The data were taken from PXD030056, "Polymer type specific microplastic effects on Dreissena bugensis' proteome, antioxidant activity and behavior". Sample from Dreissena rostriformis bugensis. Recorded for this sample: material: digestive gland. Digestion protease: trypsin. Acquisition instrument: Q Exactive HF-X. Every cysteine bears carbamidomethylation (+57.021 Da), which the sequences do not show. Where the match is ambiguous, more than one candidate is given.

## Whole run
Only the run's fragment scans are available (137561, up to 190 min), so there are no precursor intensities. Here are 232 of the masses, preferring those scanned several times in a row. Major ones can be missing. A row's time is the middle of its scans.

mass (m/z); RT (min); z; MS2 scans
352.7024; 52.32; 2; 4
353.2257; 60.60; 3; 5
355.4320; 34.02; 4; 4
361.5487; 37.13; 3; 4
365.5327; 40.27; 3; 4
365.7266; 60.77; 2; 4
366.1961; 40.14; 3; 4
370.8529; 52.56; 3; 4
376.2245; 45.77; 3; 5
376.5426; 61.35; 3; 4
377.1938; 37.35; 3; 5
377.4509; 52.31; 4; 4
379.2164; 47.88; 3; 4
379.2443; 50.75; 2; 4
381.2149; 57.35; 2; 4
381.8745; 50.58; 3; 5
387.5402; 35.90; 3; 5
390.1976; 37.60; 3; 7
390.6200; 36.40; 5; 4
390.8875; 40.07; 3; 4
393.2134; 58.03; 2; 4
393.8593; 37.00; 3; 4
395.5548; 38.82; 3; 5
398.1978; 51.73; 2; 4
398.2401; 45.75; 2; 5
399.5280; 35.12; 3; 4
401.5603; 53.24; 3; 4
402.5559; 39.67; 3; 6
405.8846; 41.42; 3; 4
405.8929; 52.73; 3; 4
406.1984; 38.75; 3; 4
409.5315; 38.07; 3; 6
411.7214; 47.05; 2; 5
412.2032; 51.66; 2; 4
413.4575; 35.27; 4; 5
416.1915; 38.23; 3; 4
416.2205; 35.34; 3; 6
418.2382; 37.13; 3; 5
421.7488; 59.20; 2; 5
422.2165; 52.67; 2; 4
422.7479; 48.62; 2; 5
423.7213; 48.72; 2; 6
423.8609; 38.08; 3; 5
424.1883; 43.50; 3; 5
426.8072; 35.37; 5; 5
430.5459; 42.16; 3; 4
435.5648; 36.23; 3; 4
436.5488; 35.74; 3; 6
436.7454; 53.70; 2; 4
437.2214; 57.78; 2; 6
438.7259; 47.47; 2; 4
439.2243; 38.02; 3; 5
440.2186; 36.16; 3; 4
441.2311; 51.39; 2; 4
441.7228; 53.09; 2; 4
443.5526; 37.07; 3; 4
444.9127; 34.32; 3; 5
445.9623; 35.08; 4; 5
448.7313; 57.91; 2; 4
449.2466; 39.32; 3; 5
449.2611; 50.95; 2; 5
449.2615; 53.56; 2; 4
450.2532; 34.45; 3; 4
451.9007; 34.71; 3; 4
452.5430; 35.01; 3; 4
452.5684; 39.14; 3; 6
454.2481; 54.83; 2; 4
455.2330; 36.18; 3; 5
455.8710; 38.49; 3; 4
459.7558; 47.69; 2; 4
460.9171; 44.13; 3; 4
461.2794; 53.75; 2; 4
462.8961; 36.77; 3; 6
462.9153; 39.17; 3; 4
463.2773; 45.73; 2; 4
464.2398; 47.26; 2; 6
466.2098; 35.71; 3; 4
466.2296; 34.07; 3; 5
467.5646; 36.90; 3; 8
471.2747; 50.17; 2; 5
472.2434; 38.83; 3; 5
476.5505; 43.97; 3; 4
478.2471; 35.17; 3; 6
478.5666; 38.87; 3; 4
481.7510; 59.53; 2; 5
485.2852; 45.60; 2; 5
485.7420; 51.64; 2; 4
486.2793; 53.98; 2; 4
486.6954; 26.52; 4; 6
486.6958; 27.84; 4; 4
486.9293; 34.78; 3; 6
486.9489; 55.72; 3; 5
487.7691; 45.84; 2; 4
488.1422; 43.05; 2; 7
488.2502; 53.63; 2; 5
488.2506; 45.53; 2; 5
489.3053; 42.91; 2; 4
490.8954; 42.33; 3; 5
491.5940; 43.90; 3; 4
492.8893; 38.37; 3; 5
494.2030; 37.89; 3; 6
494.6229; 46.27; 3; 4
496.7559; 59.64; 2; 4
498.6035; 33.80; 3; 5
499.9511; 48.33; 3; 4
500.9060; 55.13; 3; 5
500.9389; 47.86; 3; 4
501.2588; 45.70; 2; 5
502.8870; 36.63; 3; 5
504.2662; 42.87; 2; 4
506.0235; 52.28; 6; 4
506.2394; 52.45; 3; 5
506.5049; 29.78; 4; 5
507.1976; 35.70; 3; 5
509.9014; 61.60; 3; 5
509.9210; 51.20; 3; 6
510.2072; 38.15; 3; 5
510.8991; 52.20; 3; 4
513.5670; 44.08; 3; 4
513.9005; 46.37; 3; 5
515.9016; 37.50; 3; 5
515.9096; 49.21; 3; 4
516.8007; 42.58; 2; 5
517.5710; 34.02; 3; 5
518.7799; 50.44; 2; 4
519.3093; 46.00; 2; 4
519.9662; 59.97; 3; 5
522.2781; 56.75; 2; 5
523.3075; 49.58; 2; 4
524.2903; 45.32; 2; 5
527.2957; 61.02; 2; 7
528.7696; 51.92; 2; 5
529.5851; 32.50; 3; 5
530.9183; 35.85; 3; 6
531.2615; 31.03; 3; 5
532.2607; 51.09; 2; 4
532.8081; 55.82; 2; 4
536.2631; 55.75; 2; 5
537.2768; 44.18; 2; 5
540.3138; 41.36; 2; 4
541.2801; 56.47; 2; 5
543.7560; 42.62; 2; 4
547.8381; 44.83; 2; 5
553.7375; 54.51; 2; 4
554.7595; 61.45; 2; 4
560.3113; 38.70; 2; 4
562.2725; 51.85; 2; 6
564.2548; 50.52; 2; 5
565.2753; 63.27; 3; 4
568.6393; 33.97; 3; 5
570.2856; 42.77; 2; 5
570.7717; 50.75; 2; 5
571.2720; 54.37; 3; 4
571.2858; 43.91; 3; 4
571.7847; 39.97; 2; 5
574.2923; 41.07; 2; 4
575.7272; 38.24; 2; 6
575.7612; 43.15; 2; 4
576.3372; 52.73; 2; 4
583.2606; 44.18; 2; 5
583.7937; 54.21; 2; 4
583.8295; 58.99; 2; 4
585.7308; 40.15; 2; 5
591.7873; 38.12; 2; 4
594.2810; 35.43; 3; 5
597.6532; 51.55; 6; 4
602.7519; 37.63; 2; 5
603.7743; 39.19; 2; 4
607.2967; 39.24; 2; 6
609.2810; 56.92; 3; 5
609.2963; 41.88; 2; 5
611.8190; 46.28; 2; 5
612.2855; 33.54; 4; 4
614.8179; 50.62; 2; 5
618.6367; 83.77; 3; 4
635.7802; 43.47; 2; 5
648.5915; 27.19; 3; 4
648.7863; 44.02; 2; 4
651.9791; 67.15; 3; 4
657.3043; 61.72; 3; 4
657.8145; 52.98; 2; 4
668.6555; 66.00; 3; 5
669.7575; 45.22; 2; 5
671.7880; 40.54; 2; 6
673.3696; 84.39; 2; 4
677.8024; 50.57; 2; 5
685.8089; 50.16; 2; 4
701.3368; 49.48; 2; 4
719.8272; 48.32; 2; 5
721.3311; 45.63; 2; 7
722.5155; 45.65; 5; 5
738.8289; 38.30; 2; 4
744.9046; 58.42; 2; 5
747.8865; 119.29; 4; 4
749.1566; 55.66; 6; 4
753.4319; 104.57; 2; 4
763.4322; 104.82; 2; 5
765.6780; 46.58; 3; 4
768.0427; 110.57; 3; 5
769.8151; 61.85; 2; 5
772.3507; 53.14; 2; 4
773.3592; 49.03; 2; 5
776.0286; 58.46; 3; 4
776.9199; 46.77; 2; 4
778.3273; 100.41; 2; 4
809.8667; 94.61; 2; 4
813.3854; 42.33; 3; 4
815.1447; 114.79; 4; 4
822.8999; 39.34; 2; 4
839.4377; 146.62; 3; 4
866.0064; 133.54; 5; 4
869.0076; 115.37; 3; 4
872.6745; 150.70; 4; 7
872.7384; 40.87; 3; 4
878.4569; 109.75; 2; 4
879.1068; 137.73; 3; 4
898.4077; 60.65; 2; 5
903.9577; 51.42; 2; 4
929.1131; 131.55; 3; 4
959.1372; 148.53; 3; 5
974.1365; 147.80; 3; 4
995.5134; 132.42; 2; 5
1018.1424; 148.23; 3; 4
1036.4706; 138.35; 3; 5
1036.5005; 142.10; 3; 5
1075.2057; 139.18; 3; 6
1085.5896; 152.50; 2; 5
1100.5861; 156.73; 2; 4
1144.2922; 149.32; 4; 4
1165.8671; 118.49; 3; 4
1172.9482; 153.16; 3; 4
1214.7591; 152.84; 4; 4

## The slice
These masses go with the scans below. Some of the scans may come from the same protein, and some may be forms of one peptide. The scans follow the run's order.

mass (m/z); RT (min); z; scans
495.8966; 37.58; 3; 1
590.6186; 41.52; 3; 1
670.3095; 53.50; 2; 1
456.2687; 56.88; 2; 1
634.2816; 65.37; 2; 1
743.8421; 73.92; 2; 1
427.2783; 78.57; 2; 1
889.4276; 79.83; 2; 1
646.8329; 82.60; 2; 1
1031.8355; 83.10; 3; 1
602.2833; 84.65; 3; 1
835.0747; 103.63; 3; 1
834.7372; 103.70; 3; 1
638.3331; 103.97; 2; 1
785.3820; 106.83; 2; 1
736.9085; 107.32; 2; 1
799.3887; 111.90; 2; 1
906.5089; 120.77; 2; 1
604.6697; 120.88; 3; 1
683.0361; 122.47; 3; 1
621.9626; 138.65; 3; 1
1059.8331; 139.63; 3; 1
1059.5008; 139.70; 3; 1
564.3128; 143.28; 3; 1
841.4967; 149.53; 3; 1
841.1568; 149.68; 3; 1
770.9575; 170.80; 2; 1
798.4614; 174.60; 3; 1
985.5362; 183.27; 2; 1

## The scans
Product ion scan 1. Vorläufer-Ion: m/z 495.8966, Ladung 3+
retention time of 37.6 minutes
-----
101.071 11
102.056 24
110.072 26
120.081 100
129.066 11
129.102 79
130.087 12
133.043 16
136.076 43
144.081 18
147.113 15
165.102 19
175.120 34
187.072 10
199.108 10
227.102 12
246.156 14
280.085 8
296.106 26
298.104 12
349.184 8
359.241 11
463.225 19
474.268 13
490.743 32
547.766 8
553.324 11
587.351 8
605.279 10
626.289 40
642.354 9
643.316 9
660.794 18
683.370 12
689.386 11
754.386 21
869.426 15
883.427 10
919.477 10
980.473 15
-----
Peaks accounted for: [(175.120, "y1 +R"), (349.184, "y3 +SS"), (463.225, "y4 +N"), (626.289, "y5 +Y"), (754.386, "y6 +K"), (883.427, "y7 +E"), (980.473, "y8 +P"), (490.743, "y8 2+"), (547.766, "y9 2+ +N"), (605.279, "y10 2+ +D"), (660.794, "y11-NH3 2+"), (199.108, "int PE-CO"), (227.102, "int PE"), (101.071, "Imm-Q"), (102.056, "Imm-E"), (120.081, "Imm-F"), (136.076, "Imm-Y")]
Peptide call: FQDNPEKYNSSR at M+1
Certainty: 0.99
Alternative assignments: none found
Source protein: COP9 signalosome complex subunit 3 (DPMN_033199, A0A9D4M3D0, Dreissena polymorpha)

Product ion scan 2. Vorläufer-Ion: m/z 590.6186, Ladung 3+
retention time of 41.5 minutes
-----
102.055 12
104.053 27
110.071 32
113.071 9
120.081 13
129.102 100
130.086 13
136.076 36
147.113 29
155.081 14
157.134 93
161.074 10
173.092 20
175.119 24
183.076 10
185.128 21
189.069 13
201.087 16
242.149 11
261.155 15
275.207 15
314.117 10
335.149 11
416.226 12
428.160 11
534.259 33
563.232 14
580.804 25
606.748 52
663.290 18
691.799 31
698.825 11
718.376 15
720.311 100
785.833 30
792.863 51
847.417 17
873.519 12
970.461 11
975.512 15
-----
Peaks accounted for: [(147.113, "y1 +K"), (275.207, "y2 +K"), (718.376, "y6"), (847.417, "y7 +E"), (975.512, "y8 +K"), (698.825, "y11 2+ +EEY"), (792.863, "y13 2+ +GM"), (185.128, "b2 +AL"), (242.149, "b3 +G"), (129.102, "y1-H2O"), (130.086, "y1-NH3"), (157.134, "a2"), (102.055, "Imm-E"), (104.053, "Imm-M"), (136.076, "Imm-Y")]
Peptide call: ALGMEEYKEGEQEKK at M+1
Certainty: 0.99
Alternative assignments: none found
Source protein: Armadillo repeat-containing protein 4 (DPMN_123725, A0A9D4GY17, Dreissena polymorpha)

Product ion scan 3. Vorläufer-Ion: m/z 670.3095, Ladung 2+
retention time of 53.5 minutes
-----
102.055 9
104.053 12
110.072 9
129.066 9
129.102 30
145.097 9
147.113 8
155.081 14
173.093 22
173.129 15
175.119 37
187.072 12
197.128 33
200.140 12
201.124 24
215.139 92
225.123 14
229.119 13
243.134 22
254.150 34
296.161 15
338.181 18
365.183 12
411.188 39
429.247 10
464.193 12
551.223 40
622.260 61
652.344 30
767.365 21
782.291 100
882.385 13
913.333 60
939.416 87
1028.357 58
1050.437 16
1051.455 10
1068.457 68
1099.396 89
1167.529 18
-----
Peaks accounted for: [(175.119, "y1 +R"), (338.181, "y2 +Y"), (652.344, "y5 +NSI"), (767.365, "y6 +D"), (882.385, "y7 +D"), (939.416, "y8 +G"), (1068.457, "y9 +E"), (1167.529, "y10 +V"), (173.093, "b2 +AT"), (1050.437, "y9-H2O"), (155.081, "b2-H2O"), (254.150, "b3-H2O"), (145.097, "a2"), (102.055, "Imm-E")]
Peptide call: ATVEGDDNSIYR
Certainty: 0.99
Alternative assignments: none found
Source protein: Armadillo repeat-containing protein 4 (DPMN_123725, A0A9D4GY17, Dreissena polymorpha)

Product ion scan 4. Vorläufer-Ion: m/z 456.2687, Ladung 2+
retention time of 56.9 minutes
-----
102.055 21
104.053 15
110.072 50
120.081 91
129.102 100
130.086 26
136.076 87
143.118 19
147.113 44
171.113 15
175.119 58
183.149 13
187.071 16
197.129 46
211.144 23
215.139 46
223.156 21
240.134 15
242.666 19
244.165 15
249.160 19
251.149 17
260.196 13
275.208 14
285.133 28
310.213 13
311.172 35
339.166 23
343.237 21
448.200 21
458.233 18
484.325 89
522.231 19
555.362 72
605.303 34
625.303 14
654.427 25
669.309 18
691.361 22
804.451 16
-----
Peaks accounted for: [(175.119, "y1 +R"), (484.325, "y4 +PLV"), (242.666, "y4 2+"), (555.362, "y5 +A"), (654.427, "y6 +V"), (187.071, "b2 +EG"), (339.166, "b4-H2O"), (102.055, "a1"), (310.213, "int PLV")]
Peptide call: EGAVAPLVR
Certainty: 0.90
Alternative assignments: none found
Source protein: Armadillo repeat-containing protein 4 (DPMN_123725, A0A9D4GY17, Dreissena polymorpha)

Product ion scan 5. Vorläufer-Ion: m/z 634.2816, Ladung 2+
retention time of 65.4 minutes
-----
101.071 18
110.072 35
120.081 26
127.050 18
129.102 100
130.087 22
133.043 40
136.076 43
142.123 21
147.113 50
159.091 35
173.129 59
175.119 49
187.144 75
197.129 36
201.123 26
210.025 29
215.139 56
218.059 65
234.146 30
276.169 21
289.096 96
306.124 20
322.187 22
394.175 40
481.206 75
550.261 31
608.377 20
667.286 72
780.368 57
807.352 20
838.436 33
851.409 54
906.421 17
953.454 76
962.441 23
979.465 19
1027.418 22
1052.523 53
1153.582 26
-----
Peaks accounted for: [(147.113, "y1 +K"), (234.146, "y2 +S"), (394.175, "y3 +C"), (481.206, "y4 +S"), (667.286, "y5 +W"), (780.368, "y6 +L"), (851.409, "y7 +A"), (979.465, "y8 +Q"), (218.059, "b2 +CG"), (289.096, "b3 +A"), (129.102, "y1-H2O"), (130.087, "y1-NH3"), (962.441, "y8-NH3"), (133.043, "a1"), (101.071, "Imm-Q"), (159.091, "Imm-W")]
Peptide call: CGAQALWSCSK
Certainty: 0.99
Alternative assignments: none found
Source protein: Armadillo repeat-containing protein 4 (DPMN_123725, A0A9D4GY17, Dreissena polymorpha)

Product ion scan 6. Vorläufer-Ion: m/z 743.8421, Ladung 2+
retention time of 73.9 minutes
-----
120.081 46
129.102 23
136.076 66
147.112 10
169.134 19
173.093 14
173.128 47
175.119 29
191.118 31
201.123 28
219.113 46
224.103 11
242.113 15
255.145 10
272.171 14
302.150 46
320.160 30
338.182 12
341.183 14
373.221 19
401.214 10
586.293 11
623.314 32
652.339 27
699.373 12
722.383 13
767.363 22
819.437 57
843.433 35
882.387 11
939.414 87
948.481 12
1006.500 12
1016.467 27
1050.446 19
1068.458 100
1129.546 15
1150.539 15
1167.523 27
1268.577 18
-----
Relative to scan 3, this peptide measures about 147.07 Da heavier. Shared peaks include that scan's y1, y2, y5, y6, y7, y8, y9 and y10. Shifted by that mass: scan 3's b2 to 320.160 (b3 here).
Peaks accounted for: [(175.119, "y1 +R"), (338.182, "y2 +Y"), (652.339, "y5 +NSI"), (767.363, "y6 +D"), (882.387, "y7 +D"), (939.414, "y8 +G"), (1068.458, "y9 +E"), (1167.523, "y10 +V"), (1268.577, "y11 +T"), (219.113, "b2 +FA"), (320.160, "b3 +T"), (1050.446, "y9-H2O"), (302.150, "b3-H2O"), (401.214, "b4-H2O"), (191.118, "a2"), (173.093, "int AT"), (173.128, "int TV-CO"), (201.123, "int TV"), (120.081, "Imm-F"), (136.076, "Imm-Y")]
Peptide call: FATVEGDDNSIYR
Certainty: 0.99
Alternative assignments: none found
Source protein: Armadillo repeat-containing protein 4 (DPMN_123725, A0A9D4GY17, Dreissena polymorpha)

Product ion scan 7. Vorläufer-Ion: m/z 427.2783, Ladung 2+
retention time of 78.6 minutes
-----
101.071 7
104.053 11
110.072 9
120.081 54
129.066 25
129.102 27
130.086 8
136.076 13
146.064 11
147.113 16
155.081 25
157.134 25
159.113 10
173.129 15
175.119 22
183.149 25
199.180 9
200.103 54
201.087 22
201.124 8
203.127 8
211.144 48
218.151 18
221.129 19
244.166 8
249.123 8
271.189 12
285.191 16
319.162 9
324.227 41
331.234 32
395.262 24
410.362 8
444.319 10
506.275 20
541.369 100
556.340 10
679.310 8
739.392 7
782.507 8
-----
Peaks accounted for: [(147.113, "y1 +K"), (218.151, "y2 +A"), (331.234, "y3 +L"), (444.319, "y4 +L"), (541.369, "y5 +P"), (271.189, "y5 2+"), (782.507, "y8 +GAI"), (129.066, "b2 +AG"), (200.103, "b3 +A"), (129.102, "y1-H2O"), (130.086, "y1-NH3"), (201.124, "y2-NH3"), (101.071, "a2"), (324.227, "int IPL"), (395.262, "int AIPL")]
Peptide call: AGAIPLLAK
Certainty: 0.99
Alternative assignments: none found
Source protein: Armadillo repeat-containing protein 4 (DPMN_123725, A0A9D4GY17, Dreissena polymorpha)

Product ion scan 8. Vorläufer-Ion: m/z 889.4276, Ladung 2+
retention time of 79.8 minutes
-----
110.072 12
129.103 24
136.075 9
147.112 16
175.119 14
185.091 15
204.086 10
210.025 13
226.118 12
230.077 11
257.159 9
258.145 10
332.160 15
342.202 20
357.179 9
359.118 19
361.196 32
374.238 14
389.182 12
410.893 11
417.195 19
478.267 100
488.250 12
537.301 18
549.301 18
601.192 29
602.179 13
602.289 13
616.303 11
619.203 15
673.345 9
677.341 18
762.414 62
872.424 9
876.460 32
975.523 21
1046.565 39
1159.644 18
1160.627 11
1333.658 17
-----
Peaks accounted for: [(147.112, "y1 +K"), (374.238, "y3 +VQ"), (537.301, "y4 +Y"), (762.414, "y6 +PQ"), (876.460, "y7 +N"), (975.523, "y8 +V"), (1046.565, "y9 +A"), (1159.644, "y10 +I"), (619.203, "b5"), (129.103, "y1-H2O"), (257.159, "y2-H2O"), (258.145, "y2-NH3"), (601.192, "b5-H2O"), (602.179, "b5-NH3"), (357.179, "int NEI"), (359.118, "int DNE"), (389.182, "int PQY"), (488.250, "int PQYV"), (616.303, "int PQYVQ"), (136.075, "Imm-Y")]
Peptide call: EMDNEIAVNPQYVQK
Certainty: 0.99
Alternative assignments: none found
Source protein: COP9 signalosome complex subunit 3 (DPMN_033199, A0A9D4M3D0, Dreissena polymorpha)

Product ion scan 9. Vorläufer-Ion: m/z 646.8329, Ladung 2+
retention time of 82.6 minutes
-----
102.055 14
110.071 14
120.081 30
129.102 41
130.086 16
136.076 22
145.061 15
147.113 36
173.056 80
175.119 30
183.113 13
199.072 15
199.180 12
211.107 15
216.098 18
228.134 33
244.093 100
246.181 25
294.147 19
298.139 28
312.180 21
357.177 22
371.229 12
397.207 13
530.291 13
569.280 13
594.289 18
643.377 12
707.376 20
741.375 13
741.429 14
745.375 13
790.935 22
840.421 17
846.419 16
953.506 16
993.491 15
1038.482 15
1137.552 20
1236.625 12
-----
Peaks accounted for: [(147.113, "y1 +K"), (294.147, "y2 +M[Oxidation]"), (594.289, "y5 +NSV"), (707.376, "y6 +L"), (228.134, "b2 +LN"), (357.177, "b3 +E"), (129.102, "y1-H2O"), (130.086, "y1-NH3"), (530.291, "y5-CH4SO"), (643.377, "y6-CH4SO"), (211.107, "b2-NH3"), (102.055, "Imm-E")]
Peptide call: LNEDLLNSVM[Oxidation]K at M+1
Certainty: 0.99
Alternative assignments: none found
Source protein: Armadillo repeat-containing protein 4 (DPMN_123725, A0A9D4GY17, Dreissena polymorpha)

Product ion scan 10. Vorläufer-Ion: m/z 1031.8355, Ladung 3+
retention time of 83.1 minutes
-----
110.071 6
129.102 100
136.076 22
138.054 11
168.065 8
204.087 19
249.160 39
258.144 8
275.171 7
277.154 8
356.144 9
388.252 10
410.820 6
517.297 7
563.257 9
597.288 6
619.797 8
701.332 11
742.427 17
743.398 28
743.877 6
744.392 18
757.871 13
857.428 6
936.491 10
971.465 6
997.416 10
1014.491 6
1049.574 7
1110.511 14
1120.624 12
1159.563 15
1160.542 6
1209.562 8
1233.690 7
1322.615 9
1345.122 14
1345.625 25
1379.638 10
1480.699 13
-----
Peaks accounted for: [(275.171, "y2 +QK"), (388.252, "y3 +L"), (517.297, "y4 +E"), (743.398, "y6 +PE"), (857.428, "y7 +N"), (971.465, "y8 +N"), (1159.563, "y10 +ST"), (1322.615, "y11 +Y"), (1379.638, "y12 +G"), (1480.699, "y13 +T"), (1345.122, "y23 2+"), (277.154, "b2 +YI"), (701.332, "b11 2+"), (757.871, "b12 2+ +L"), (129.102, "y1-H2O"), (258.144, "y2-NH3"), (1110.511, "b19-NH3 2+"), (249.160, "a2"), (356.144, "int PEE"), (597.288, "int PEELQ"), (110.071, "Imm-H"), (136.076, "Imm-Y"), (1345.625, "y23 2+ isotope")]
Peptide call: YIKPVCQPYHDLVTGYSTNNPEELQK
Certainty: 0.99
Alternative assignments: none found
Source protein: COP9 signalosome complex subunit 3 (DPMN_033199, A0A9D4M3D0, Dreissena polymorpha)

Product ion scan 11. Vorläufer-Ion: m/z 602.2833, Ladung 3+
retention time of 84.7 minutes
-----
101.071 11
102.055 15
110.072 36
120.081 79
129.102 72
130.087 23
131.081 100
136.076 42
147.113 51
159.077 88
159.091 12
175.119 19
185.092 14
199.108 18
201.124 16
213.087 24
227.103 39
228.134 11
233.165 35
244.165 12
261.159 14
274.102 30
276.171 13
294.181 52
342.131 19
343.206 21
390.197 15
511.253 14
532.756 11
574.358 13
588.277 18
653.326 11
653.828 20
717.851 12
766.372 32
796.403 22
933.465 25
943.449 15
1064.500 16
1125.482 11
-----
Peaks accounted for: [(147.113, "y1 +K"), (294.181, "y2 +F"), (1064.500, "y9"), (532.756, "y9 2+"), (653.326, "y11 2+ +LQ"), (717.851, "y12 2+ +E"), (766.372, "y13 2+ +P"), (511.253, "y13 3+"), (159.077, "b2 +SA"), (274.102, "b3 +D"), (129.102, "y1-H2O"), (130.087, "y1-NH3"), (276.171, "y2-H2O"), (588.277, "y10-NH3 2+"), (131.081, "a2"), (185.092, "int DP-CO"), (199.108, "int PE-CO"), (213.087, "int DP"), (227.103, "int PE"), (233.165, "int IF-CO"), (261.159, "int IF"), (342.131, "int DPE"), (101.071, "Imm-Q"), (102.055, "Imm-E"), (110.072, "Imm-H"), (120.081, "Imm-F")]
Peptide call: SADPELQM[Oxidation]HCAAAIFK
Certainty: 0.85
Alternative assignments: another sequence or form (confidence 0.15)
Source protein: Armadillo repeat-containing protein 4 (DPMN_123725, A0A9D4GY17, Dreissena polymorpha)

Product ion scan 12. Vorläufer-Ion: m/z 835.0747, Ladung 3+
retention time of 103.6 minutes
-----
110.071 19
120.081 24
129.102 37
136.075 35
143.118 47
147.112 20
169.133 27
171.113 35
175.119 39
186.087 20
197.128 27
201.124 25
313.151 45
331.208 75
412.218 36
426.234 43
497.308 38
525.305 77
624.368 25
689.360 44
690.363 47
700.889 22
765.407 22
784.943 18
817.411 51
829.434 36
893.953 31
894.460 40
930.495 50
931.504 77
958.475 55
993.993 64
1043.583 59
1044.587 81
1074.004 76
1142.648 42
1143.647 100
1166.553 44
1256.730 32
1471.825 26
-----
Peaks accounted for: [(175.119, "y1 +R"), (331.208, "y3 +GV"), (700.889, "y12 2+"), (765.407, "y13 2+ +E"), (829.434, "y14 2+ +Q"), (893.953, "y15 2+ +E"), (958.475, "y16 2+ +E"), (993.993, "y17 2+ +A"), (1074.004, "y18 2+ +C"), (1166.553, "y20 2+ +GQ"), (171.113, "b2 +AV"), (143.118, "a2"), (894.460, "y15 2+ isotope")]
Peptide call: AVGQCAEEQENMVIIDRLDGVR at M+1
Certainty: 0.90
Alternative assignments: none found
Source protein: Armadillo repeat-containing protein 4 (DPMN_123725, A0A9D4GY17, Dreissena polymorpha)

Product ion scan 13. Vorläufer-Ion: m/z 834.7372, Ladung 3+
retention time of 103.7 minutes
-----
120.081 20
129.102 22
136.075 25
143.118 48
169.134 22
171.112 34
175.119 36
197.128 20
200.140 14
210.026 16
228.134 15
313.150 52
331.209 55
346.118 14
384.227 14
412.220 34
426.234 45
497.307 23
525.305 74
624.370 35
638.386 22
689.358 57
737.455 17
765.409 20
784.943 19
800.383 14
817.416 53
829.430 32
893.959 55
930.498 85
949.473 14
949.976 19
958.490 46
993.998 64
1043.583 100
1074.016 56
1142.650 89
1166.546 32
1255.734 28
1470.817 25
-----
Peaks accounted for: [(175.119, "y1 +R"), (331.209, "y3 +GV"), (765.409, "y13 2+"), (829.430, "y14 2+ +Q"), (893.959, "y15 2+ +E"), (993.998, "y17 2+ +AE"), (1074.016, "y18 2+ +C"), (1166.546, "y20 2+ +GQ"), (171.112, "b2 +AV"), (228.134, "b3 +G"), (949.473, "y16-H2O 2+"), (949.976, "y16-NH3 2+"), (143.118, "a2"), (200.140, "a3"), (346.118, "int GQC")]
Peptide call: AVGQCAEEQENMVIIDRLDGVR
Certainty: 0.90
Alternative assignments: none found
Source protein: Armadillo repeat-containing protein 4 (DPMN_123725, A0A9D4GY17, Dreissena polymorpha)

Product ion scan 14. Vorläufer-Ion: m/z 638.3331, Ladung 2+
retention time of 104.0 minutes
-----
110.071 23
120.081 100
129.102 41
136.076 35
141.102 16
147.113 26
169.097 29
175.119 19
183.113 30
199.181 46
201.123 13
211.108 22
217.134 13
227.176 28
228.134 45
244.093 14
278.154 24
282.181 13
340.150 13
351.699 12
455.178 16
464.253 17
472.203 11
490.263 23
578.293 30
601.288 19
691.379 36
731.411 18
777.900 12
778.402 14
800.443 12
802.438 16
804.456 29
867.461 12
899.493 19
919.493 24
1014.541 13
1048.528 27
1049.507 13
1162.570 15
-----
Peaks accounted for: [(147.113, "y1 +K"), (278.154, "y2 +M"), (464.253, "y4 +SV"), (578.293, "y5 +N"), (691.379, "y6 +L"), (804.456, "y7 +L"), (919.493, "y8 +D"), (1048.528, "y9 +E"), (1162.570, "y10 +N"), (228.134, "b2 +LN"), (472.203, "b4 +ED"), (129.102, "y1-H2O"), (211.108, "b2-NH3"), (340.150, "b3-NH3"), (455.178, "b4-NH3")]
Peptide call: LNEDLLNSVMK
Certainty: 0.99
Alternative assignments: none found
Source protein: Armadillo repeat-containing protein 4 (DPMN_123725, A0A9D4GY17, Dreissena polymorpha)

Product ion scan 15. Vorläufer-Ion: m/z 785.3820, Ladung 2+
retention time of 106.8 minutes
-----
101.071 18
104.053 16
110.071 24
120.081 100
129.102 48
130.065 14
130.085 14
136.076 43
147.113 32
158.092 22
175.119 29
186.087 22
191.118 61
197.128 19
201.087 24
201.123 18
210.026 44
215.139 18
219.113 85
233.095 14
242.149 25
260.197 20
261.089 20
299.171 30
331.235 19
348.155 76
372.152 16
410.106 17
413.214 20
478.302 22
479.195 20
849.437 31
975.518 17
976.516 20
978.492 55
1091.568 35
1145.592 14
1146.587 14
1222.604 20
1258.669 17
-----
Peaks accounted for: [(147.113, "y1 +K"), (260.197, "y2 +L"), (331.235, "y3 +A"), (478.302, "y4 +F"), (978.492, "y8"), (1091.568, "y9 +I"), (1222.604, "y10 +M"), (219.113, "b2 +FA"), (348.155, "b3 +E"), (479.195, "b4 +M"), (129.102, "y1-H2O"), (130.085, "y1-NH3"), (191.118, "a2"), (201.087, "int AE"), (233.095, "int EM-CO"), (261.089, "int EM"), (372.152, "int ENQ"), (101.071, "Imm-Q"), (104.053, "Imm-M"), (120.081, "Imm-F")]
Peptide call: FAEMIENQEFALK
Certainty: 0.99
Alternative assignments: none found
Source protein: Armadillo repeat-containing protein 4 (DPMN_123725, A0A9D4GY17, Dreissena polymorpha)

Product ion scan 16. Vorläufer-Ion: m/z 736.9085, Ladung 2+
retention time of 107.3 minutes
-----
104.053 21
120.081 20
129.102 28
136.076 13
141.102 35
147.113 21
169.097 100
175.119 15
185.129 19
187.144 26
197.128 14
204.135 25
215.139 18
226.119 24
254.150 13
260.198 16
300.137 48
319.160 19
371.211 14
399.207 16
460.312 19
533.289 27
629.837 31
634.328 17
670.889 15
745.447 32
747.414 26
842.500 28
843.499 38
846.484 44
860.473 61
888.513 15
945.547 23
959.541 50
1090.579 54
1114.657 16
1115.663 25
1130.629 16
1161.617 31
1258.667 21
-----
Peaks accounted for: [(147.113, "y1 +K"), (260.198, "y2 +L"), (460.312, "y4 +SI"), (745.447, "y7 +GEV"), (860.473, "y8 +D"), (959.541, "y9 +V"), (1090.579, "y10 +M"), (1161.617, "y11 +A"), (1258.667, "y12 +P"), (629.837, "y12 2+"), (215.139, "b2 +LT"), (129.102, "y1-H2O"), (197.128, "b2-H2O"), (187.144, "a2"), (300.137, "int PAM"), (399.207, "int PAMV"), (104.053, "Imm-M")]
Peptide call: LTPAMVDGEVSILK
Certainty: 0.99
Alternative assignments: none found
Source protein: Armadillo repeat-containing protein 4 (DPMN_123725, A0A9D4GY17, Dreissena polymorpha)

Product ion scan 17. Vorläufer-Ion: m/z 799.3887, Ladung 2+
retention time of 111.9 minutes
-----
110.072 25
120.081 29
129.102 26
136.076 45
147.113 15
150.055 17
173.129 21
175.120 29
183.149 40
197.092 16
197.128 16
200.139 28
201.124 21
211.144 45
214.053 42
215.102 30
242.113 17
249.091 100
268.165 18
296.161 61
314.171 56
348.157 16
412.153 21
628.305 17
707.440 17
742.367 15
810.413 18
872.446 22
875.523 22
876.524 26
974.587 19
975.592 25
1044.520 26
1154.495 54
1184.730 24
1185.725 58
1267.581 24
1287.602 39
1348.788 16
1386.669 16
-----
Peaks accounted for: nothing assigned
Peptide call: not identified

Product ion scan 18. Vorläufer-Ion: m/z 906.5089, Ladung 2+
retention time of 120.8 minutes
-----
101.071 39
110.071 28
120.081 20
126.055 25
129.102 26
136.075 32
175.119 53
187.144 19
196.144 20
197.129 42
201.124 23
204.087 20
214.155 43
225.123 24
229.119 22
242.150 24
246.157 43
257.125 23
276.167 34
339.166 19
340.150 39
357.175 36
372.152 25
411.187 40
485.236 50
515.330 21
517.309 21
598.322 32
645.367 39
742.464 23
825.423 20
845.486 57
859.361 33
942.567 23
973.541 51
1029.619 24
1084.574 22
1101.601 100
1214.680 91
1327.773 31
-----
Peaks accounted for: [(175.119, "y1 +R"), (276.167, "y2 +T"), (517.309, "y4 +QI"), (645.367, "y5 +Q"), (845.486, "y7 +SI"), (973.541, "y8 +Q"), (1101.601, "y9 +Q"), (1214.680, "y10 +L"), (1327.773, "y11 +L"), (229.119, "b2 +LD"), (357.175, "b3 +Q"), (485.236, "b4 +Q"), (598.322, "b5 +L"), (1084.574, "y9-NH3"), (339.166, "b3-H2O"), (340.150, "b3-NH3"), (201.124, "a2"), (214.155, "int QL-CO"), (242.150, "int QL"), (257.125, "int QQ"), (372.152, "int DQQ"), (101.071, "Imm-Q")]
Peptide call: LDQQLLQQSIQQITR
Certainty: 0.90
Alternative assignments: none found
Source protein: Armadillo repeat-containing protein 4 (DPMN_123725, A0A9D4GY17, Dreissena polymorpha)

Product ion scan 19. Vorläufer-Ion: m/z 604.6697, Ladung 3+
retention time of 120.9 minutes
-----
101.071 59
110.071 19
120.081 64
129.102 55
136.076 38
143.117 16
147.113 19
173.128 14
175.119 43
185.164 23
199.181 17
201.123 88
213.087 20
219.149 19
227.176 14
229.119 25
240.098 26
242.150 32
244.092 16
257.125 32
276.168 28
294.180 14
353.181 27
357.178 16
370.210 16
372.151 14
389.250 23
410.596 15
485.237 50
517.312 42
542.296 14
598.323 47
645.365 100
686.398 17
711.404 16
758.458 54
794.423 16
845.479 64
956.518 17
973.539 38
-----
Same neutral mass as scan 18, at another charge and at about the same time. Recurring here: that scan's b4, b5, y1, y2, y4, y5, y7 and y8.
Peaks accounted for: [(175.119, "y1 +R"), (276.168, "y2 +T"), (389.250, "y3 +I"), (517.312, "y4 +Q"), (645.365, "y5 +Q"), (758.458, "y6 +I"), (845.479, "y7 +S"), (973.539, "y8 +Q"), (229.119, "b2 +LD"), (357.178, "b3 +Q"), (485.237, "b4 +Q"), (598.323, "b5 +L"), (711.404, "b6 +L"), (956.518, "y8-NH3"), (542.296, "y9-H2O 2+"), (201.123, "a2"), (199.181, "int LL-CO"), (227.176, "int LL"), (242.150, "int QL"), (244.092, "int DQ"), (257.125, "int QQ"), (370.210, "int QQL"), (372.151, "int DQQ"), (101.071, "Imm-Q")]
Peptide call: LDQQLLQQSIQQITR
Certainty: 0.99
Alternative assignments: none found
Source protein: Armadillo repeat-containing protein 4 (DPMN_123725, A0A9D4GY17, Dreissena polymorpha)

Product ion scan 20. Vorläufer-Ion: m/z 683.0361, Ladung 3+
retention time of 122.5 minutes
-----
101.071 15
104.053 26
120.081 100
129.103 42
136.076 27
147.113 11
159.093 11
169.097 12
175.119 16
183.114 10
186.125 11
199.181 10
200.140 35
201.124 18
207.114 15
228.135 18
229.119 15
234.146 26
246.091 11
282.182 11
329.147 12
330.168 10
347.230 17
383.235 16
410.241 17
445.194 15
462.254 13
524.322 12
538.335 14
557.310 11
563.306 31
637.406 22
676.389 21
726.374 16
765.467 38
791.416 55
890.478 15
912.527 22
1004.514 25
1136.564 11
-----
Peaks accounted for: [(147.113, "y1 +K"), (234.146, "y2 +S"), (347.230, "y3 +I"), (462.254, "y4 +D"), (563.306, "y5 +T"), (676.389, "y6 +I"), (791.416, "y7 +D"), (890.478, "y8 +V"), (1004.514, "y9 +N"), (228.135, "b2 +NL"), (524.322, "b5 +KPA"), (637.406, "b6 +L"), (765.467, "b7 +Q"), (383.235, "b7 2+"), (912.527, "b8 +F"), (129.103, "y1-H2O"), (200.140, "a2"), (169.097, "int PA"), (183.114, "int IS-H2O"), (201.124, "int IS"), (229.119, "int DI"), (246.091, "int MN"), (282.182, "int PAL"), (329.147, "int NVD"), (330.168, "int DIT"), (410.241, "int PALQ"), (445.194, "int DITD"), (557.310, "int PALQF"), (101.071, "Imm-Q"), (104.053, "Imm-M"), (120.081, "Imm-F")]
Peptide call: NLKPALQFMNVDITDISK
Certainty: 0.99
Alternative assignments: none found
Source protein: COP9 signalosome complex subunit 3 (DPMN_033199, A0A9D4M3D0, Dreissena polymorpha)

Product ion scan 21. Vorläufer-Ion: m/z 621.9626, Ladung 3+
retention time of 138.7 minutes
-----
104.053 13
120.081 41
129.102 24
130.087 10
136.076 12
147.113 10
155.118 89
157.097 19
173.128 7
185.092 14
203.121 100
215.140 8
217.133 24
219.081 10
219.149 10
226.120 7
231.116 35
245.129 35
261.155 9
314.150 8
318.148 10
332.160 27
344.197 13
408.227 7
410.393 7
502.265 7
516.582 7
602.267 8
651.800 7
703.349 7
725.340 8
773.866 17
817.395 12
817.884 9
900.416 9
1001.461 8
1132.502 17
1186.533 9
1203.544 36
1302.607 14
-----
Peaks accounted for: nothing assigned
Peptide call: none found

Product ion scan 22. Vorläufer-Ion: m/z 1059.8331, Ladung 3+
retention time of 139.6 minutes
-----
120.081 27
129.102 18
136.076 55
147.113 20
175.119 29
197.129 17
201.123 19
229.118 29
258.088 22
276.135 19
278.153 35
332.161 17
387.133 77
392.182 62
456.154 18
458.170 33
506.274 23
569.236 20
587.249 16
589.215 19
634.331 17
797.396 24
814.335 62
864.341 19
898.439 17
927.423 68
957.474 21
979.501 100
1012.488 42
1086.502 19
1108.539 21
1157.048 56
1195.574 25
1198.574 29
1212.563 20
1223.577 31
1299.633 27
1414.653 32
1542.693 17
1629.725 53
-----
Peaks accounted for: [(175.119, "y1 +R"), (979.501, "y8"), (1108.539, "y9 +E"), (1195.574, "y10 +S"), (814.335, "b7"), (927.423, "b8 +I"), (136.076, "Imm-Y")]
Peptide call: STHEDMLIPVVGTLQ[Deamidated]ECASEPSYCLAIR
Certainty: 0.45
Alternative assignments: STHEDMLIPVVGTLQECASEPSYCLAIR at M+1 (confidence 0.15); another sequence or form (confidence 0.40)
Deamidation and a 13C precursor both add about 1 Da.
Source protein: Armadillo repeat-containing protein 4 (DPMN_123725, A0A9D4GY17, Dreissena polymorpha), if the peptide is right

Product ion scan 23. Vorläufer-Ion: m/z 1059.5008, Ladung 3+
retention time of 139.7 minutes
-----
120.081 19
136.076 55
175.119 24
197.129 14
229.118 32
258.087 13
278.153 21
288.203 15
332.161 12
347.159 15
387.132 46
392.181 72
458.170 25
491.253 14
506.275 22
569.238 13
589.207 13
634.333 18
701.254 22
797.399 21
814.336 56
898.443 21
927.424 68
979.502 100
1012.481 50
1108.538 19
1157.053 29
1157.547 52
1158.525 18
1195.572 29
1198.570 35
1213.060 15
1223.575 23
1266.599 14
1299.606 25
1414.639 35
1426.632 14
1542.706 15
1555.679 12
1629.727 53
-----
Peaks accounted for: [(175.119, "y1 +R"), (288.203, "y2 +I"), (979.502, "y8"), (1108.538, "y9 +E"), (1195.572, "y10 +S"), (1266.599, "y11 +A"), (1426.632, "y12 +C"), (1555.679, "y13 +E"), (701.254, "b6"), (814.336, "b7 +L"), (927.424, "b8 +I"), (136.076, "Imm-Y")]
Peptide call: STHEDMLIPVVGTLQECASEPSYCLAIR
Certainty: 0.90
Alternative assignments: none found
Source protein: Armadillo repeat-containing protein 4 (DPMN_123725, A0A9D4GY17, Dreissena polymorpha)
Probably mixed in: CPEAMFQPSFLGMESAGIHETTYNSIMK, charge 3, m/z 1059.49; its peaks: y2 278.153, b3 387.132, b4 458.170, b5 589.207, y10 1223.575

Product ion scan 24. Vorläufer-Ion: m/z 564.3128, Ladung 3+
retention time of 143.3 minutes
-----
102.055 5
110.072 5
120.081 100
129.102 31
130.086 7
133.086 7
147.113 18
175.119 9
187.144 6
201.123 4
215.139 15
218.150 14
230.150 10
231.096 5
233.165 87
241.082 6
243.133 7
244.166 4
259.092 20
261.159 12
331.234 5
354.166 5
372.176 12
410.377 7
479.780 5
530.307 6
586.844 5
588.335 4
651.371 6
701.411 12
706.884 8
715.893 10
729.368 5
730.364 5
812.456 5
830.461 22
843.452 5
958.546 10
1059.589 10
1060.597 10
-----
Peaks accounted for: [(147.113, "y1 +K"), (218.150, "y2 +A"), (331.234, "y3 +L"), (230.150, "y4 2+ +Q"), (588.335, "y5 +E"), (701.411, "y6 +I"), (830.461, "y7 +E"), (958.546, "y8 +K"), (479.780, "y8 2+"), (1059.589, "y9 +T"), (530.307, "y9 2+"), (586.844, "y10 2+ +I"), (651.371, "y11 2+ +E"), (715.893, "y12 2+ +E"), (261.159, "b2 +FI"), (129.102, "y1-H2O"), (130.086, "y1-NH3"), (201.123, "y2-NH3"), (812.456, "y7-H2O"), (706.884, "y12-H2O 2+"), (843.452, "b7-H2O"), (233.165, "a2"), (187.144, "int IT-CO"), (215.139, "int IT"), (231.096, "int EE-CO"), (241.082, "int EE-H2O"), (243.133, "int IE"), (259.092, "int EE"), (354.166, "int IEE-H2O"), (372.176, "int IEE"), (102.055, "Imm-E"), (120.081, "Imm-F"), (1060.597, "y9 isotope")]
Peptide call: FIEEITKEIEQLAK
Certainty: 0.99
Alternative assignments: none found
Source protein: Armadillo repeat-containing protein 4 (DPMN_123725, A0A9D4GY17, Dreissena polymorpha)

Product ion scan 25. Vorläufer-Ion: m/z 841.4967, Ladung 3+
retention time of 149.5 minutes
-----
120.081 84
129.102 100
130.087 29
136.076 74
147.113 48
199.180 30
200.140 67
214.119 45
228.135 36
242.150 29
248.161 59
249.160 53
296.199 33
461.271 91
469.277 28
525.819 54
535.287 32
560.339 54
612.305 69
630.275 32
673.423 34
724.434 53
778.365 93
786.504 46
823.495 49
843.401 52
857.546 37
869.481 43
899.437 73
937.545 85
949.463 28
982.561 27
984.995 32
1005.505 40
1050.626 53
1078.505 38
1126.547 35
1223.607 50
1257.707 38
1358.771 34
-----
Peaks accounted for: [(147.113, "y1 +K"), (248.161, "y2 +T"), (461.271, "y4 +NV"), (560.339, "y5 +V"), (673.423, "y6 +L"), (786.504, "y7 +L"), (857.546, "y8 +A"), (1257.707, "y12"), (1358.771, "y13 +T"), (200.140, "b2 +KA"), (724.434, "b8"), (823.495, "b9 +V"), (937.545, "b10 +N"), (469.277, "b10 2+"), (1050.626, "b11 +L"), (525.819, "b11 2+"), (129.102, "y1-H2O"), (130.087, "y1-NH3"), (120.081, "b3-H2O 2+"), (214.119, "int VN"), (228.135, "int NL")]
Peptide call: KAGGISPLVNLLTGTNQALLVNVTK at M+1
Certainty: 0.99
Alternative assignments: none found
Source protein: Armadillo repeat-containing protein 4 (DPMN_123725, A0A9D4GY17, Dreissena polymorpha)

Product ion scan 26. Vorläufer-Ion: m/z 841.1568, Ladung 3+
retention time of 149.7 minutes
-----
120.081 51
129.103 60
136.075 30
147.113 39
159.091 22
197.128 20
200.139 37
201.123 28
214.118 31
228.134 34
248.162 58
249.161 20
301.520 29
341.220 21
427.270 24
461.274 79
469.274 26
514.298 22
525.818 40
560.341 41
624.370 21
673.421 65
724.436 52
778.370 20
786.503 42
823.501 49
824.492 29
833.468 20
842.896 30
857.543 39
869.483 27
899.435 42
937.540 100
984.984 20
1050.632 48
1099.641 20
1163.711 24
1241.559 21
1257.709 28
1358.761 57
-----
Peaks accounted for: [(147.113, "y1 +K"), (248.162, "y2 +T"), (461.274, "y4 +NV"), (560.341, "y5 +V"), (673.421, "y6 +L"), (786.503, "y7 +L"), (857.543, "y8 +A"), (1099.641, "y10 +NQ"), (1257.709, "y12 +GT"), (1358.761, "y13 +T"), (200.139, "b2 +KA"), (427.270, "b5 +GGI"), (514.298, "b6 +S"), (724.436, "b8 +PL"), (823.501, "b9 +V"), (937.540, "b10 +N"), (469.274, "b10 2+"), (1050.632, "b11 +L"), (525.818, "b11 2+"), (1163.711, "b12 +L"), (129.103, "y1-H2O"), (120.081, "b3-H2O 2+"), (624.370, "b13-NH3 2+"), (201.123, "int IS"), (214.118, "int VN"), (228.134, "int NL"), (341.220, "int NLL")]
Peptide call: KAGGISPLVNLLTGTNQALLVNVTK
Certainty: 0.90
Alternative assignments: none found
Source protein: Armadillo repeat-containing protein 4 (DPMN_123725, A0A9D4GY17, Dreissena polymorpha)

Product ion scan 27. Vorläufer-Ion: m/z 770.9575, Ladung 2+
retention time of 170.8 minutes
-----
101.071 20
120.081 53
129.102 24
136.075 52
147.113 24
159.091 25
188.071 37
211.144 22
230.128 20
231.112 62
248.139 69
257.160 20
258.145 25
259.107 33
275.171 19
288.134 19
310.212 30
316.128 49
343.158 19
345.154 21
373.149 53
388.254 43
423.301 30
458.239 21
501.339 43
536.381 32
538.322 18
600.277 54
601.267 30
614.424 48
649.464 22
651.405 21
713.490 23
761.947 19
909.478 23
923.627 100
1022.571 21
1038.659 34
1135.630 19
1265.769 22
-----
Peaks accounted for: [(147.113, "y1 +K"), (275.171, "y2 +Q"), (388.254, "y3 +L"), (501.339, "y4 +L"), (614.424, "y5 +L"), (713.490, "y6 +V"), (923.627, "y8 +PL"), (1038.659, "y9 +D"), (1265.769, "y12 +GGL"), (129.102, "y1-H2O"), (257.160, "y2-H2O"), (258.145, "y2-NH3"), (259.107, "b2-NH3"), (316.128, "b3-NH3"), (373.149, "b4-NH3"), (600.277, "b6-H2O"), (601.267, "b6-NH3"), (909.478, "b9-H2O"), (1022.571, "b10-H2O"), (101.071, "a1"), (248.139, "a2"), (761.947, "precursor-H2O 2+"), (211.144, "int PL"), (310.212, "int PLV"), (343.158, "int GGLD"), (536.381, "int PLVLL"), (649.464, "int PLVLLL"), (120.081, "Imm-F")]
Peptide call: QFGGLDPLVLLLQK
Certainty: 0.99
Alternative assignments: none found
Source protein: Armadillo repeat-containing protein 4 (DPMN_123725, A0A9D4GY17, Dreissena polymorpha)

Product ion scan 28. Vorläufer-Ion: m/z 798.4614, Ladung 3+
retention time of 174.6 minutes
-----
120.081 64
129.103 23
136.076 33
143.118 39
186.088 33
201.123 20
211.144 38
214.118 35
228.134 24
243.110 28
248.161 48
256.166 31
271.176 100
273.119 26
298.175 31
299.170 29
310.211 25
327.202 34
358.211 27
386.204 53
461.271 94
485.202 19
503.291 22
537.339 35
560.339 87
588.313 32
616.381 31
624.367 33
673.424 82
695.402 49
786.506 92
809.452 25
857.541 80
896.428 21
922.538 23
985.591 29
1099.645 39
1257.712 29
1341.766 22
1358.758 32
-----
Against scan 26, this peptide measures about 128.09 Da lighter. Shared peaks include that scan's y4, y5, y6, y7, y8, y10, y12 and y13. Shifted by that mass: scan 26's b6 to 386.204 (b5 here), b9 to 695.402 (b8 here), b10 to 809.452 (b9 here), b11 to 922.538 (b10 here).
Peaks accounted for: [(248.161, "y2 +TK"), (461.271, "y4 +NV"), (560.339, "y5 +V"), (673.424, "y6 +L"), (786.506, "y7 +L"), (857.541, "y8 +A"), (985.591, "y9 +Q"), (1099.645, "y10 +N"), (1257.712, "y12 +GT"), (1358.758, "y13 +T"), (186.088, "b3 +AGG"), (299.170, "b4 +I"), (386.204, "b5 +S"), (695.402, "b8 +PLV"), (809.452, "b9 +N"), (922.538, "b10 +L"), (129.103, "y1-H2O"), (271.176, "a4"), (201.123, "int IS"), (211.144, "int PL"), (214.118, "int VN"), (228.134, "int NL"), (243.110, "int NQ"), (273.119, "int GTN"), (298.175, "int ISP"), (310.211, "int PLV"), (327.202, "int LVN"), (537.339, "int PLVNL")]
Peptide call: AGGISPLVNLLTGTNQALLVNVTK
Certainty: 0.99
Alternative assignments: none found
Source protein: Armadillo repeat-containing protein 4 (DPMN_123725, A0A9D4GY17, Dreissena polymorpha)

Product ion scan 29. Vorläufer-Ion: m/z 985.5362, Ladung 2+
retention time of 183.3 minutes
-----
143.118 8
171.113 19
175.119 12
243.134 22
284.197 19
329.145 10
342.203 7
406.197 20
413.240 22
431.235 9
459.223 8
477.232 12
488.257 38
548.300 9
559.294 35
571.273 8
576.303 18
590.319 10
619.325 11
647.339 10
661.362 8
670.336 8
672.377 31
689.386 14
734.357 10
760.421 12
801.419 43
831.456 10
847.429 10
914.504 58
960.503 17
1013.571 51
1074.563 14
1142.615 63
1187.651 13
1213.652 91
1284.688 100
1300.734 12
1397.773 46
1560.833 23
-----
Peaks accounted for: [(619.325, "y5"), (734.357, "y6 +D"), (847.429, "y7 +L"), (1074.563, "y9 +NL"), (1187.651, "y10 +I"), (1300.734, "y11 +L"), (329.145, "b4"), (571.273, "b6 +LE"), (670.336, "b7 +V")]
Peptide call: DVGGLEVLINLLDTEEIK
Certainty: 0.90
Alternative assignments: none found
Source protein: Armadillo repeat-containing protein 4 (DPMN_123725, A0A9D4GY17, Dreissena polymorpha)

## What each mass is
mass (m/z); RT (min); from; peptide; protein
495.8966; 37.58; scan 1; FQDNPEKYNSSR at M+1; COP9 signalosome complex subunit 3 (A0A9D4M3D0)
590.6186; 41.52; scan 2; ALGMEEYKEGEQEKK at M+1; Armadillo repeat-containing protein 4 (A0A9D4GY17)
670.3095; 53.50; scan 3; ATVEGDDNSIYR; Armadillo repeat-containing protein 4 (A0A9D4GY17)
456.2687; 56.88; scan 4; EGAVAPLVR; Armadillo repeat-containing protein 4 (A0A9D4GY17)
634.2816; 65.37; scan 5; CGAQALWSCSK; Armadillo repeat-containing protein 4 (A0A9D4GY17)
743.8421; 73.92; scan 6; FATVEGDDNSIYR; Armadillo repeat-containing protein 4 (A0A9D4GY17)
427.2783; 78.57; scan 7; AGAIPLLAK; Armadillo repeat-containing protein 4 (A0A9D4GY17)
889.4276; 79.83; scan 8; EMDNEIAVNPQYVQK; COP9 signalosome complex subunit 3 (A0A9D4M3D0)
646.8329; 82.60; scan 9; LNEDLLNSVM[Oxidation]K at M+1; Armadillo repeat-containing protein 4 (A0A9D4GY17)
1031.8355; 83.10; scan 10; YIKPVCQPYHDLVTGYSTNNPEELQK; COP9 signalosome complex subunit 3 (A0A9D4M3D0)
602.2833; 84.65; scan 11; SADPELQM[Oxidation]HCAAAIFK; Armadillo repeat-containing protein 4 (A0A9D4GY17)
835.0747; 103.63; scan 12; AVGQCAEEQENMVIIDRLDGVR at M+1; Armadillo repeat-containing protein 4 (A0A9D4GY17)
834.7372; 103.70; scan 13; AVGQCAEEQENMVIIDRLDGVR; Armadillo repeat-containing protein 4 (A0A9D4GY17)
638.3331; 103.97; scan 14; LNEDLLNSVMK; Armadillo repeat-containing protein 4 (A0A9D4GY17)
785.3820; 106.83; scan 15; FAEMIENQEFALK; Armadillo repeat-containing protein 4 (A0A9D4GY17)
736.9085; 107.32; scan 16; LTPAMVDGEVSILK; Armadillo repeat-containing protein 4 (A0A9D4GY17)
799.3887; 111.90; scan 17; unassigned; -
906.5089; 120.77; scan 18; LDQQLLQQSIQQITR; Armadillo repeat-containing protein 4 (A0A9D4GY17)
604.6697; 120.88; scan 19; LDQQLLQQSIQQITR; Armadillo repeat-containing protein 4 (A0A9D4GY17)
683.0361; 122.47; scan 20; NLKPALQFMNVDITDISK; COP9 signalosome complex subunit 3 (A0A9D4M3D0)
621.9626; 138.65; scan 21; unassigned; -
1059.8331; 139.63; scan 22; STHEDMLIPVVGTLQ[Deamidated]ECASEPSYCLAIR (only a guess); Armadillo repeat-containing protein 4 (A0A9D4GY17), if the peptide is right
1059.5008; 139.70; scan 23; STHEDMLIPVVGTLQECASEPSYCLAIR; Armadillo repeat-containing protein 4 (A0A9D4GY17)
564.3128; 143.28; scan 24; FIEEITKEIEQLAK; Armadillo repeat-containing protein 4 (A0A9D4GY17)
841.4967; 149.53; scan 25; KAGGISPLVNLLTGTNQALLVNVTK at M+1; Armadillo repeat-containing protein 4 (A0A9D4GY17)
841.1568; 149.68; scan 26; KAGGISPLVNLLTGTNQALLVNVTK; Armadillo repeat-containing protein 4 (A0A9D4GY17)
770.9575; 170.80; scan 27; QFGGLDPLVLLLQK; Armadillo repeat-containing protein 4 (A0A9D4GY17)
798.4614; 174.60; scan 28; AGGISPLVNLLTGTNQALLVNVTK; Armadillo repeat-containing protein 4 (A0A9D4GY17)
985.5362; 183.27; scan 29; DVGGLEVLINLLDTEEIK; Armadillo repeat-containing protein 4 (A0A9D4GY17)

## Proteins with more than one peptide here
- Scans 1, 8, 10 and 20: 4 peptides of COP9 signalosome complex subunit 3 (DPMN_033199, A0A9D4M3D0, Dreissena polymorpha). These scans cover residues 7-24, 105-130, 213-224 and 245-259 of its 277 residues.
- Scans 2, 3, 4, 5, 6, 7, 9, 11, 12, 13, 14, 15, 16, 18, 19, 23, 24, 25, 26, 27, 28 and 29: 18 peptides of Armadillo repeat-containing protein 4 (DPMN_123725, A0A9D4GY17, Dreissena polymorpha). These scans cover residues 27-37, 148-174, 199-213, 217-230, 327-339, 399-413, 505-522, 618-628, 639-647, 651-678, 692-707, 720-733, 803-849 and 970-978 of its 1052 residues. Scan 22 may belong here too.